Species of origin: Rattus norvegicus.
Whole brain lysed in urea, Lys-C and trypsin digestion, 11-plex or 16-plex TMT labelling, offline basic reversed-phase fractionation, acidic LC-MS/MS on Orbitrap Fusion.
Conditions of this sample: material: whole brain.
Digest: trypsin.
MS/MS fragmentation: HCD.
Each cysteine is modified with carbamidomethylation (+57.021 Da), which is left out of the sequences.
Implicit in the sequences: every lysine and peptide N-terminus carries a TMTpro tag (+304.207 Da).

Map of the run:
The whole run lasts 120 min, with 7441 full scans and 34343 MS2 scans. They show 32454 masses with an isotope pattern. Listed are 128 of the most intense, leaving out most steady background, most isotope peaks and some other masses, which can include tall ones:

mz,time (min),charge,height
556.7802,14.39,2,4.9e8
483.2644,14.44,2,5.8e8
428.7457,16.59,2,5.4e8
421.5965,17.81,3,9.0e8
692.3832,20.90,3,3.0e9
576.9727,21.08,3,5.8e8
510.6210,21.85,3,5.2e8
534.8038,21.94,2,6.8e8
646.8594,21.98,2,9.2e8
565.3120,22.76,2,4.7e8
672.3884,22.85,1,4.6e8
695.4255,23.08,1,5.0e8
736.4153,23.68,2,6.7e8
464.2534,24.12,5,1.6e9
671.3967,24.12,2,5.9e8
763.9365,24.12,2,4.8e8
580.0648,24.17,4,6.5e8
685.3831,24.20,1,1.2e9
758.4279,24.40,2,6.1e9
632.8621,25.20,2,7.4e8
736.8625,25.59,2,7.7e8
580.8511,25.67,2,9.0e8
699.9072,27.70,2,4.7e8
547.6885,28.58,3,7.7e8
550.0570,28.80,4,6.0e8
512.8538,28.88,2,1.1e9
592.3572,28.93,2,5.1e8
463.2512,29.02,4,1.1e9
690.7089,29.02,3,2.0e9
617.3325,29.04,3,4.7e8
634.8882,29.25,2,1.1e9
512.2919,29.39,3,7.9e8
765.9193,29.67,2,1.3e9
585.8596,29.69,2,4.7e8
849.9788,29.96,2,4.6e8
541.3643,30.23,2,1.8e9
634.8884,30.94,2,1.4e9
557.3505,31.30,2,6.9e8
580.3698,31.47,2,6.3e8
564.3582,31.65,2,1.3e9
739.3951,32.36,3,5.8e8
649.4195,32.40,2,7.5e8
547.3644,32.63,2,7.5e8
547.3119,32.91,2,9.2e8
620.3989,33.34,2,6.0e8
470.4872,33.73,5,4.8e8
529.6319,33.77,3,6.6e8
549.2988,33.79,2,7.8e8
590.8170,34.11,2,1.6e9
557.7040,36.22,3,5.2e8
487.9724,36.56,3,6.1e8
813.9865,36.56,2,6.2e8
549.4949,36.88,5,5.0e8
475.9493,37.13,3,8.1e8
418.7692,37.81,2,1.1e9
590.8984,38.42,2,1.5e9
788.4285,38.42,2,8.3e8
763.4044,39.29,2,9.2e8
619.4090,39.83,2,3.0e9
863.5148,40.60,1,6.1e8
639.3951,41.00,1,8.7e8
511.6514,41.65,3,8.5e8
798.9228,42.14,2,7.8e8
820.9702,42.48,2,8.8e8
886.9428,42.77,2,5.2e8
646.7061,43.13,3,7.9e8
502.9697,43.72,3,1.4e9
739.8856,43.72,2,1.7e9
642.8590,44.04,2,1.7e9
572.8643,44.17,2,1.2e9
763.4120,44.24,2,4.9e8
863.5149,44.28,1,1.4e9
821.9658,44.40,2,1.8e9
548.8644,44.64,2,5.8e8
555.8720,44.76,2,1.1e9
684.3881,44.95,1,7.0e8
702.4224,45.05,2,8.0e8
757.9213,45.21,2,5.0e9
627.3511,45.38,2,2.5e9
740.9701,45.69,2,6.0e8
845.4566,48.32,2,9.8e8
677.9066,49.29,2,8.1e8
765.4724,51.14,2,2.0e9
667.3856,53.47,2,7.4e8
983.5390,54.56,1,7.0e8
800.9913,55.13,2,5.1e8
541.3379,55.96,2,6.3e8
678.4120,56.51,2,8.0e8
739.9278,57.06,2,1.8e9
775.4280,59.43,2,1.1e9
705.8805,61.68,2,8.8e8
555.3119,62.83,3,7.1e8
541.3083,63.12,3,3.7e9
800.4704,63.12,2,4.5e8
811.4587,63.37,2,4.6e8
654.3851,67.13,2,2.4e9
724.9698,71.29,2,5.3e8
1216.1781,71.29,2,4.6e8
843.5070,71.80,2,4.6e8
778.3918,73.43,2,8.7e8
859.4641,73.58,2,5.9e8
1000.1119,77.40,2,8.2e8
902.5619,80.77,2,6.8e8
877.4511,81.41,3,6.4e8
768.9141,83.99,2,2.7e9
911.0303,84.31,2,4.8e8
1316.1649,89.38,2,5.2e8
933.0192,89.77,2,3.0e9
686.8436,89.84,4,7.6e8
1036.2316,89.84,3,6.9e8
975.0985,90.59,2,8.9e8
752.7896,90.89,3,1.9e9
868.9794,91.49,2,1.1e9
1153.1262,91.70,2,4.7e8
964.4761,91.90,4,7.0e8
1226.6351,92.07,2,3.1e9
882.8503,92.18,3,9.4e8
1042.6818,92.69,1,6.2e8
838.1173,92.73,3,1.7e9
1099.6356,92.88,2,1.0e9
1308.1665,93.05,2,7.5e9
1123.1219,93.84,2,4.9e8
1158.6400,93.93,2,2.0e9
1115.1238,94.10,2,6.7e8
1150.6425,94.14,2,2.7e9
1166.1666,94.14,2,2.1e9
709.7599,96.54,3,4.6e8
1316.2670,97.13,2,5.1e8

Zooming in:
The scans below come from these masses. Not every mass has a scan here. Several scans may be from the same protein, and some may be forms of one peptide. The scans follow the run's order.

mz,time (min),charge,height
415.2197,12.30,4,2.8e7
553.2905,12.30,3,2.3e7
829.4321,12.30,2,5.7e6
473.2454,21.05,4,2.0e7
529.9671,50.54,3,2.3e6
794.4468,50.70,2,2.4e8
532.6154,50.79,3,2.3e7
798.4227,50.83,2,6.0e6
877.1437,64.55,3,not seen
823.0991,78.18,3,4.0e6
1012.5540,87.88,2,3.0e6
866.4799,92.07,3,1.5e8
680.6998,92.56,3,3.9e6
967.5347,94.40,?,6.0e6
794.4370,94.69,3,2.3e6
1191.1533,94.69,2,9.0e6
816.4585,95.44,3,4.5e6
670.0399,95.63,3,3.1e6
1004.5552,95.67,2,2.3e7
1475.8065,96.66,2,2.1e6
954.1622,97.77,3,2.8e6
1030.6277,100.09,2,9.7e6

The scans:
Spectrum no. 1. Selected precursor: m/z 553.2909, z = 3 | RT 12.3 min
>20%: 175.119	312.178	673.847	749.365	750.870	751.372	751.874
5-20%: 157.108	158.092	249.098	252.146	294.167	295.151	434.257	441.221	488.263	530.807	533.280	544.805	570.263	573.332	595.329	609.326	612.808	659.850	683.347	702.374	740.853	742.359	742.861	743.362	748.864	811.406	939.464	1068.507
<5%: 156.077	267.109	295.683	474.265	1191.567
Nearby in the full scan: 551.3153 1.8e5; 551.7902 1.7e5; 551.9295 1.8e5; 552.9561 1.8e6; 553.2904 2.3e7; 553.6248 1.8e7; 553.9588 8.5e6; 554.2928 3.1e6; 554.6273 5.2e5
Possible sequences:
1. EREQQIEEHR	0.99
Source protein: Drebrin (Dbn1, Q07266)
Assigned peaks: 157.108 (y1-H2O); 158.092 (y1-NH3); 175.119 (y1); 249.098 (internal EH-H2O); 267.109 (internal EH); 294.167 (y2-H2O); 295.151 (y2-NH3); 295.683 (b2++); 312.178 (y2); 434.257 (b1); 441.221 (y3); 488.263 (b5++); 544.805 (b6++); 570.263 (y4); 573.332 (b2-NH3); 609.326 (b7++); 612.808 (y9++); 673.847 (b8++); 683.347 (y5); 702.374 (b3-NH3); 811.406 (y6); 939.464 (y7); 1068.507 (y8)

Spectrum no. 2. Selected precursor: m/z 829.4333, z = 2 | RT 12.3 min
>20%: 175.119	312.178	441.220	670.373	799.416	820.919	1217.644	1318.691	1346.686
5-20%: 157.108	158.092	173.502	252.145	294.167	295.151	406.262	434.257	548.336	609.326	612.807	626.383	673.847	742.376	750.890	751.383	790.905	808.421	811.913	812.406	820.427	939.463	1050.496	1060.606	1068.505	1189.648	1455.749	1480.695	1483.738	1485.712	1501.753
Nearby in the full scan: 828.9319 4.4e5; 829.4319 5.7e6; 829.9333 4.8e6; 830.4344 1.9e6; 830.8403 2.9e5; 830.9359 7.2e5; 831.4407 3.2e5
The same neutral mass as scan 1, in a different charge state and at about the same time. The peaks in common include that scan's b7++, b8++, y1, y2, y3, y7, y8 and y9++.
Possible sequences:
1. EREQQIEEHR	0.99
Source protein: Drebrin (Dbn1, Q07266)
Assigned peaks: 157.108 (y1-H2O); 158.092 (y1-NH3); 175.119 (y1); 294.167 (y2-H2O); 295.151 (y2-NH3); 312.178 (y2); 406.262 (a1); 434.257 (b1); 441.220 (y3); 609.326 (b7++); 612.807 (y9++); 673.847 (b8++); 742.376 (b9++); 820.427 (precursor-H2O++); 820.919 (precursor-NH3++); 939.463 (y7); 1050.496 (y8-H2O); 1068.505 (y8); 1189.648 (a7); 1217.644 (b7); 1318.691 (a8); 1346.686 (b8); 1455.749 (a9); 1483.738 (b9)

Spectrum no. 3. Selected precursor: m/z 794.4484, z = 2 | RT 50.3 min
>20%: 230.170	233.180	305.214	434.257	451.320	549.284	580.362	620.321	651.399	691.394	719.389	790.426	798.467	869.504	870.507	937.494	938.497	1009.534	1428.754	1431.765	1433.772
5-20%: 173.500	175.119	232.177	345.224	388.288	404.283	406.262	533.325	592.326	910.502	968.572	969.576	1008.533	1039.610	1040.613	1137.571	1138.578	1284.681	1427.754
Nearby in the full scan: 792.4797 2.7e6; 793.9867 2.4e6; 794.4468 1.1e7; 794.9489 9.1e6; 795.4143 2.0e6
Possible sequences:
1. EDAVAFAEK	0.99
Source protein: NADH dehydrogenase [ubiquinone] iron-sulfur protein 4, mitochondrial (Ndufs4, Q5XIF3)
Assigned peaks: 305.214 (intact tag); 406.262 (a1); 434.257 (b1); 451.320 (y1); 549.284 (b2); 580.362 (y2); 592.326 (a3); 620.321 (b3); 651.399 (y3); 691.394 (a4); 719.389 (b4); 790.426 (b5); 798.467 (y4); 869.504 (y5); 937.494 (b6); 968.572 (y6); 1008.533 (b7); 1039.610 (y7); 1137.571 (b8)

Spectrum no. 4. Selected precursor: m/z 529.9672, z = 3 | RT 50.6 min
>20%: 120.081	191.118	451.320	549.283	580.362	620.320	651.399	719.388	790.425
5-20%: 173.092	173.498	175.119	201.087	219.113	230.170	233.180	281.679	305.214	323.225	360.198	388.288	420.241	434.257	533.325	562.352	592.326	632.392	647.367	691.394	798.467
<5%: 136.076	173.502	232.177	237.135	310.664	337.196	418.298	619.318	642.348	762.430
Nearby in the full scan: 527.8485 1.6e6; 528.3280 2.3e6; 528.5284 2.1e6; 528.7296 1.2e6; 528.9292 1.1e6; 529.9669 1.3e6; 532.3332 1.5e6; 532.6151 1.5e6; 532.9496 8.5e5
The same neutral mass as scan 3, in a different charge state and at about the same time. Shared peaks include scan 3's b2, b3, b4, b5, y1, y2, y3 and y4.
Possible sequences:
1. EDAVAFAEK	0.99
Source protein: NADH dehydrogenase [ubiquinone] iron-sulfur protein 4, mitochondrial (Ndufs4, Q5XIF3)
Assigned peaks: 120.081 (imm F); 173.092 (internal AE-CO); 191.118 (internal AF-CO); 201.087 (internal AE); 219.113 (internal AF); 281.679 (y2-H2O++); 305.214 (intact tag); 434.257 (b1); 451.320 (y1); 549.283 (b2); 562.352 (y2-H2O); 580.362 (y2); 592.326 (a3); 620.320 (b3); 651.399 (y3); 691.394 (a4); 719.388 (b4); 762.430 (a5); 790.425 (b5); 798.467 (y4)

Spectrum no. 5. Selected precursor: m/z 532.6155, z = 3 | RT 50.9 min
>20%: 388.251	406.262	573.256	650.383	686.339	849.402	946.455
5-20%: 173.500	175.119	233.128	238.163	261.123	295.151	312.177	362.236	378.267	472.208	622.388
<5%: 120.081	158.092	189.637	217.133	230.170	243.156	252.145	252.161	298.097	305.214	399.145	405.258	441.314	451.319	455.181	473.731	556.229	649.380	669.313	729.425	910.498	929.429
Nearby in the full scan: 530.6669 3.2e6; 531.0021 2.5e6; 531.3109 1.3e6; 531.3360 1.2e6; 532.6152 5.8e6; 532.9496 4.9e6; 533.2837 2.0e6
Possible sequences:
1. TPFPYITCHR	0.99
Source protein: Drebrin (Dbn1, Q07266)
Assigned peaks: 120.081 (imm F); 158.092 (y1-NH3); 175.119 (y1); 233.128 (internal PY-CO); 261.123 (internal PY); 295.151 (y2-NH3); 298.097 (internal CH); 305.214 (intact tag); 312.177 (y2); 378.267 (a1); 399.145 (internal TCH); 406.262 (b1); 455.181 (y3-NH3); 472.208 (y3); 473.731 (y7++); 556.229 (y4-NH3); 573.256 (y4); 622.388 (a3); 650.383 (b3); 669.313 (y5-NH3); 686.339 (y5); 729.425 (b4-H2O); 849.402 (y6); 910.498 (b5); 929.429 (y7-NH3); 946.455 (y7)

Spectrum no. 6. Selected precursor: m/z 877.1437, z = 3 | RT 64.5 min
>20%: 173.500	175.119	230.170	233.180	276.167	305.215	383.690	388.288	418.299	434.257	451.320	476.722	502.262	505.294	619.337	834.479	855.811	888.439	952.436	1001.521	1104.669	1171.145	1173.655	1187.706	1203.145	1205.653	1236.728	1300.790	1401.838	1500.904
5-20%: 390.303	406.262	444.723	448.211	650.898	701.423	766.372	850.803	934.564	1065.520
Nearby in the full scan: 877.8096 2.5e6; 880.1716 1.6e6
Possible sequences:
1. EANM(ox)EGIVTIM(ox)GLKPETR	0.99
Source protein: Neural cell adhesion molecule 1 (Ncam1, P13596)
Assigned peaks: 175.119 (y1); 276.167 (y2); 305.215 (intact tag); 406.262 (a1); 434.257 (b1); 502.262 (y4); 505.294 (b2); 619.337 (b3); 766.372 (b4); 855.811 (precursor-CH4SO+++); 888.439 (b6-CH4SO); 934.564 (y5); 952.436 (b6); 1001.521 (b7-CH4SO); 1065.520 (b7); 1104.669 (y7); 1187.706 (y8-CH4SO); 1300.790 (y9-CH4SO); 1401.838 (y10-CH4SO); 1500.904 (y11-CH4SO)

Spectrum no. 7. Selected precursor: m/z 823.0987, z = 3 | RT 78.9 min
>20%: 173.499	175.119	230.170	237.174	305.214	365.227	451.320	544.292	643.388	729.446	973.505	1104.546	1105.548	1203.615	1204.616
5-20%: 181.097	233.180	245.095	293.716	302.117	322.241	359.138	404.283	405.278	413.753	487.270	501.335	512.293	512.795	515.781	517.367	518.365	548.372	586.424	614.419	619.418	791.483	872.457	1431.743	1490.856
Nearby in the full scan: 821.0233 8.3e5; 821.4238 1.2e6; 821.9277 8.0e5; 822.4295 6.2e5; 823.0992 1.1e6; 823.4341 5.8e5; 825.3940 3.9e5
Possible sequences:
1. M(ox)LLDPM(ox)GGIVMTNDGNAILR	0.90
Source protein: T-complex protein 1 subunit gamma (Cct3, Q6P502)
Assigned peaks: 175.119 (y1); 302.117 (internal PM(ox)G); 305.214 (intact tag); 359.138 (internal PM(ox)GG); 501.335 (b2-CH4SO); 614.419 (b3-CH4SO); 643.388 (y6); 729.446 (b4-CH4SO); 872.457 (y8); 973.505 (y9); 1104.546 (y10); 1105.548 (y10 isotope); 1203.615 (y11); 1204.616 (y11 isotope)

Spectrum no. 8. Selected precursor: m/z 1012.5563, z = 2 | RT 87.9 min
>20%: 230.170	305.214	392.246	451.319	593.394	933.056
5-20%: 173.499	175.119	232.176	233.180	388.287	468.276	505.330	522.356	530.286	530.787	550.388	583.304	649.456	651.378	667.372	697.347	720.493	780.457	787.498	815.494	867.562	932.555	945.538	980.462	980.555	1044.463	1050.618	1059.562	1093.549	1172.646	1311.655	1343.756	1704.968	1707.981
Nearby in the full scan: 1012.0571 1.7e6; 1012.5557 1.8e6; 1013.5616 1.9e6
Possible sequences:
1. YDNM(ox)AELFAVVK	0.99
Source protein: Vacuolar protein sorting-associated protein 28 homolog (Vps28, B5DEN9)
Assigned peaks: 305.214 (intact tag); 451.319 (y1); 468.276 (b1); 550.388 (y2); 583.304 (b2); 649.456 (y3); 697.347 (b3); 720.493 (y4); 867.562 (y5); 980.462 (b6-CH4SO); 980.555 (precursor-CH4SO++); 1044.463 (b6); 1093.549 (b7-CH4SO); 1311.655 (b9-CH4SO)

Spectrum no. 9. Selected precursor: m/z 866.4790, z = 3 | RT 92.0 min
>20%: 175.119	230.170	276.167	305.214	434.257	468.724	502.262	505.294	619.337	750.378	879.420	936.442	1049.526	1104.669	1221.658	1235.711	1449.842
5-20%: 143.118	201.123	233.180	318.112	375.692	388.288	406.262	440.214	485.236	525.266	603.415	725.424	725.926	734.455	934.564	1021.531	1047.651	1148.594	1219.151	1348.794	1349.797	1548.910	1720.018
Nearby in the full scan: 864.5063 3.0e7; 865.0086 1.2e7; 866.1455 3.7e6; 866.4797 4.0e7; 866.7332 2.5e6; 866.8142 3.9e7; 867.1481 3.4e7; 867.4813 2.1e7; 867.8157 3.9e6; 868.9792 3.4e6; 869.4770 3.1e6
Against scan 6, the neutral mass is about 31.99 Da lighter. The peaks in common include scan 6's b1, b2, b3, y1, y2, y4, y5 and y7.
Possible sequences:
1. EANMEGIVTIMGLKPETR	0.99
Source protein: Neural cell adhesion molecule 1 (Ncam1, P13596)
Assigned peaks: 175.119 (y1); 201.123 (internal VT); 276.167 (y2); 305.214 (intact tag); 318.112 (internal MEG); 406.262 (a1); 434.257 (b1); 485.236 (y4-NH3); 502.262 (y4); 505.294 (b2); 603.415 (internal GLK); 619.337 (b3); 725.424 (y10++); 725.926 (y10++ isotope); 734.455 (internal MGLK); 750.378 (b4); 879.420 (b5); 934.564 (y5); 936.442 (b6); 1021.531 (a7); 1047.651 (y6); 1049.526 (b7); 1104.669 (y7); 1148.594 (b8); 1235.711 (y8); 1348.794 (y9); 1349.797 (y9 isotope); 1449.842 (y10); 1548.910 (y11)

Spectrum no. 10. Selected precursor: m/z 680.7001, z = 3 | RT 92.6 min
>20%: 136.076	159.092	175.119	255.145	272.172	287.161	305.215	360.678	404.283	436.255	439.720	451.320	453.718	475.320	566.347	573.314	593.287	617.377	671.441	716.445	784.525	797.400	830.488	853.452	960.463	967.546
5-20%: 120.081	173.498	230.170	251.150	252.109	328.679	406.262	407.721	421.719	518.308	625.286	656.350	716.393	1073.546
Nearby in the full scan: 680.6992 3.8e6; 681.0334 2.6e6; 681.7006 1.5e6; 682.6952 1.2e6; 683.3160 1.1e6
Possible sequences:
1. TFEDYLHNVVFVPR	0.99
Source protein: Insulin receptor (Insr, P15127)
Assigned peaks: 120.081 (imm F); 136.076 (imm Y); 175.119 (y1); 255.145 (y2-NH3); 272.172 (y2); 305.215 (intact tag); 406.262 (b1); 518.308 (y4); 617.377 (y5); 716.445 (y6); 797.400 (b4); 830.488 (y7); 960.463 (b5); 967.546 (y8); 1073.546 (b6)

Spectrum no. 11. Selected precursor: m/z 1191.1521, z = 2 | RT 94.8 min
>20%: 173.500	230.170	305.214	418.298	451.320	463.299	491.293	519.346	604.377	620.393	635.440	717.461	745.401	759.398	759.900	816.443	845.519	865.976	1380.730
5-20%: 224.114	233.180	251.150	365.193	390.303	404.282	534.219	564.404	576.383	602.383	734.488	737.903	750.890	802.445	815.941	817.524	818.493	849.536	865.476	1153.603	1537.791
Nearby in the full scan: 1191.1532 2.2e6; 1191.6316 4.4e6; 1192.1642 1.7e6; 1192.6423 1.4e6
Possible sequences:
1. WILQPCSLDDVDALK	0.99
Source protein: ADP-ribosylation factor like GTPase 15 (Arl15, A0ABK0LJG8)
Assigned peaks: 305.214 (intact tag); 451.320 (y1); 463.299 (a1); 491.293 (b1); 564.404 (y2); 576.383 (a2); 604.377 (b2); 635.440 (y3); 717.461 (b3); 759.900 (y11-H2O++); 817.524 (a4); 845.519 (b4); 849.536 (y5)

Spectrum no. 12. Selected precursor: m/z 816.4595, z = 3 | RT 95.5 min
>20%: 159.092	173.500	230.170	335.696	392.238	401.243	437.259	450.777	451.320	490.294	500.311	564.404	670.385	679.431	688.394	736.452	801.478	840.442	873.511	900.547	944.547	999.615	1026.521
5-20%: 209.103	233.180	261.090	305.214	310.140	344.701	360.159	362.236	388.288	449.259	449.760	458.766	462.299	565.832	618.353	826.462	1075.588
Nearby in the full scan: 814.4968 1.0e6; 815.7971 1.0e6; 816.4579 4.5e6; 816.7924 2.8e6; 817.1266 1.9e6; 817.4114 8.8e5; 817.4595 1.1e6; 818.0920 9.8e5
Possible sequences:
1. GQPTLVVMELMAHGDLK	0.99
Source protein: Insulin receptor (Insr, P15127)
Assigned peaks: 209.103 (internal AH); 261.090 (internal ME); 305.214 (intact tag); 360.159 (internal VME); 362.236 (b1); 437.259 (y5++); 451.320 (y1); 462.299 (a2); 490.294 (b2); 564.404 (y2); 670.385 (b4-H2O); 679.431 (y3); 688.394 (b4); 736.452 (y4); 801.478 (b5); 873.511 (y5); 900.547 (b6); 944.547 (y6); 999.615 (b7); 1075.588 (y7)

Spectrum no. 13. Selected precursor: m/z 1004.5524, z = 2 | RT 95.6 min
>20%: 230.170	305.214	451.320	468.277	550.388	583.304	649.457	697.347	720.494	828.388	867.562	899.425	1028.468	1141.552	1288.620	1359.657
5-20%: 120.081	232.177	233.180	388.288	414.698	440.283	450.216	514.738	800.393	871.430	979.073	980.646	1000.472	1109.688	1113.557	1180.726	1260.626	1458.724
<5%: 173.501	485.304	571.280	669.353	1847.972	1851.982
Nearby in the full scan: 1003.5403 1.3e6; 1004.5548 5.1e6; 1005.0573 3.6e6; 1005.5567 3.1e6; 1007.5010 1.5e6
Compared with scan 8, this peptide measures about 16.01 Da lighter. The peaks in common include scan 8's b1, b2, b3, y1, y2, y3, y4 and y5. Shifted by that mass: scan 8's b6 to 1028.468.
Possible sequences:
1. YDNMAELFAVVK	0.99
Source protein: Vacuolar protein sorting-associated protein 28 homolog (Vps28, B5DEN9)
Assigned peaks: 120.081 (imm F); 305.214 (intact tag); 440.283 (a1); 451.320 (y1); 468.277 (b1); 550.388 (y2); 583.304 (b2); 649.457 (y3); 669.353 (a3); 697.347 (b3); 720.494 (y4); 800.393 (a4); 828.388 (b4); 867.562 (y5); 871.430 (a5); 899.425 (b5); 980.646 (y6); 1000.472 (a6); 1028.468 (b6); 1109.688 (y7); 1113.557 (a7); 1141.552 (b7); 1180.726 (y8); 1260.626 (a8); 1288.620 (b8); 1359.657 (b9); 1458.724 (b10)

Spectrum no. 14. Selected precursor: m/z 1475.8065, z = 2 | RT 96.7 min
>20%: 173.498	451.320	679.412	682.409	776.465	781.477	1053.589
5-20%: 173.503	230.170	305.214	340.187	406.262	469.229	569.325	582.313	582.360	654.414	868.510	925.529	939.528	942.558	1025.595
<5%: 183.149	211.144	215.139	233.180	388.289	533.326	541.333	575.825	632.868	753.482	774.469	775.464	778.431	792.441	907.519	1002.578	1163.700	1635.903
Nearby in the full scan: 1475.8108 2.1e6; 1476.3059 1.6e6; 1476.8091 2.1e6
Possible sequences:
1. TYLVSGQPLEEIITYYPPMK	0.99
Source protein: Prostaglandin E synthase 2 (Ptges2, D4AE56)
Assigned peaks: 183.149 (internal PL-CO); 211.144 (internal PL); 215.139 (internal IT); 305.214 (intact tag); 340.187 (internal PLE); 406.262 (b1); 451.320 (y1); 469.229 (internal PLEE); 541.333 (a2); 569.325 (b2); 582.313 (internal PLEEI); 582.360 (y2); 654.414 (a3); 679.412 (y3); 682.409 (b3); 753.482 (a4); 776.465 (y4); 781.477 (b4); 868.510 (b5); 907.519 (b6-H2O); 925.529 (b6); 939.528 (y5); 1025.595 (a7); 1053.589 (b7)

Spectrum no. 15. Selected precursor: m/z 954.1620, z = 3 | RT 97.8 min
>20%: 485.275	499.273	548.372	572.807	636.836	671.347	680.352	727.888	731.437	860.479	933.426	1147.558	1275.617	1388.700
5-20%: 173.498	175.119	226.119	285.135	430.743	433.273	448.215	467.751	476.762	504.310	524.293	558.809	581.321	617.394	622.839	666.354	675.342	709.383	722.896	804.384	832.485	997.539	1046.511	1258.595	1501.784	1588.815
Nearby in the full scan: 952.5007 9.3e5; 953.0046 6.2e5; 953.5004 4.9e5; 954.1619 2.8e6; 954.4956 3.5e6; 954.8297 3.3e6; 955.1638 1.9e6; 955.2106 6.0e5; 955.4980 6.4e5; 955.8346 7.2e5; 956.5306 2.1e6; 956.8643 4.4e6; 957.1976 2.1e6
Possible sequences:
1. QALNEHFQSILQTLEEQVSGER	0.99
Source protein: Amyloid beta precursor like protein 1 (Aplp1, A6J9X4)
Assigned peaks: 175.119 (y1); 285.135 (internal HF); 433.273 (b1); 448.215 (y4); 499.273 (b6++); 504.310 (b2); 572.807 (b7++); 617.394 (b3); 636.836 (b8++); 671.347 (b9-H2O++); 675.342 (y6); 680.352 (b9++); 727.888 (b10-H2O++); 731.437 (b4); 804.384 (y7); 832.485 (a5); 860.479 (b5); 933.426 (y8); 997.539 (b6); 1046.511 (y9); 1147.558 (y10); 1258.595 (y11-NH3); 1275.617 (y11); 1388.700 (y12); 1501.784 (y13); 1588.815 (y14)

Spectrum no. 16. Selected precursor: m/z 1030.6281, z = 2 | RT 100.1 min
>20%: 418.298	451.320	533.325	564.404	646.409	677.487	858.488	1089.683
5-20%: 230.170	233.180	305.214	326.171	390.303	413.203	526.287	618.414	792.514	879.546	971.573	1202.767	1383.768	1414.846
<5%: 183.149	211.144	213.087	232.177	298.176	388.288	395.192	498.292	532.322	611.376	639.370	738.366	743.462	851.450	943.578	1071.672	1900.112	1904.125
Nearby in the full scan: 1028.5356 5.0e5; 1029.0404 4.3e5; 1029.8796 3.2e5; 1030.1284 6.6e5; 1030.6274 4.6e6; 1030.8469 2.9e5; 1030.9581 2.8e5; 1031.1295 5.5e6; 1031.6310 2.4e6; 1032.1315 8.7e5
Possible sequences:
1. LDLPDLPLSDLLK	0.99
Source protein: Sperm antigen with calponin homology and coiled-coil domains 1 (Specc1, A0A0G2K5D7)
Assigned peaks: 183.149 (internal LP-CO); 211.144 (internal LP); 213.087 (internal PD); 298.176 (internal PLS); 305.214 (intact tag); 326.171 (internal DLP); 390.303 (a1); 413.203 (internal PLSD); 418.298 (b1); 451.320 (y1); 526.287 (internal PLSDL); 533.325 (b2); 564.404 (y2); 618.414 (a3); 639.370 (internal PLSDLL); 646.409 (b3); 677.487 (y3); 743.462 (b4); 792.514 (y4); 858.488 (b5); 879.546 (y5); 943.578 (a6); 971.573 (b6); 1071.672 (y7-H2O); 1089.683 (y7); 1202.767 (y8); 1383.768 (b10); 1414.846 (y10)

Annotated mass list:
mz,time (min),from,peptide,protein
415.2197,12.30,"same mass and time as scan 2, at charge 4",EREQQIEEHR,Dbn1
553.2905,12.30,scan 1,EREQQIEEHR,Dbn1
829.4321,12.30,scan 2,EREQQIEEHR,Dbn1
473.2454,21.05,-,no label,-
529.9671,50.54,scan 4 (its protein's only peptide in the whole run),EDAVAFAEK,Ndufs4 (rests on one peptide)
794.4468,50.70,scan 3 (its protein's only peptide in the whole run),EDAVAFAEK,Ndufs4 (rests on one peptide)
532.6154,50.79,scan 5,TPFPYITCHR,Dbn1
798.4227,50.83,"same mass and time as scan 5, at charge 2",TPFPYITCHR,Dbn1
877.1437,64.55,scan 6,EANM(ox)EGIVTIM(ox)GLKPETR,Ncam1
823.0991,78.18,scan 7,M(ox)LLDPM(ox)GGIVMTNDGNAILR,Cct3
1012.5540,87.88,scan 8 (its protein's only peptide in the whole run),YDNM(ox)AELFAVVK,Vps28 (rests on one peptide)
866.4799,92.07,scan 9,EANMEGIVTIMGLKPETR,Ncam1
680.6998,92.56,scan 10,TFEDYLHNVVFVPR,Insr
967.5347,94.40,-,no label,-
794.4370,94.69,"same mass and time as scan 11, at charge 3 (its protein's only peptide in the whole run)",WILQPCSLDDVDALK,Arl15 (rests on one peptide)
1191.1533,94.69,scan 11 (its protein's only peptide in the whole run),WILQPCSLDDVDALK,Arl15 (rests on one peptide)
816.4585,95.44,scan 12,GQPTLVVMELMAHGDLK,Insr
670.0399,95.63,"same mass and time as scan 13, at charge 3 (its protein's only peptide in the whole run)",YDNMAELFAVVK,Vps28 (rests on one peptide)
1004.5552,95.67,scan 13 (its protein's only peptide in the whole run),YDNMAELFAVVK,Vps28 (rests on one peptide)
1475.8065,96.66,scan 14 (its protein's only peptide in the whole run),TYLVSGQPLEEIITYYPPMK,Ptges2 (rests on one peptide)
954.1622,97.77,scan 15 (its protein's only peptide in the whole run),QALNEHFQSILQTLEEQVSGER,Aplp1 (rests on one peptide)
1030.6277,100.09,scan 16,LDLPDLPLSDLLK,Specc1

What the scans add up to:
- Scans 1, 2 and 5: 2 peptides of Drebrin (Dbn1, Q07266). These scans cover residues 227-236 and 346-355 of its 707 residues.
- Scans 10 and 12: 2 peptides of Insulin receptor (Insr, P15127). These scans cover residues 732-745 and 1097-1113 of its 1383 residues.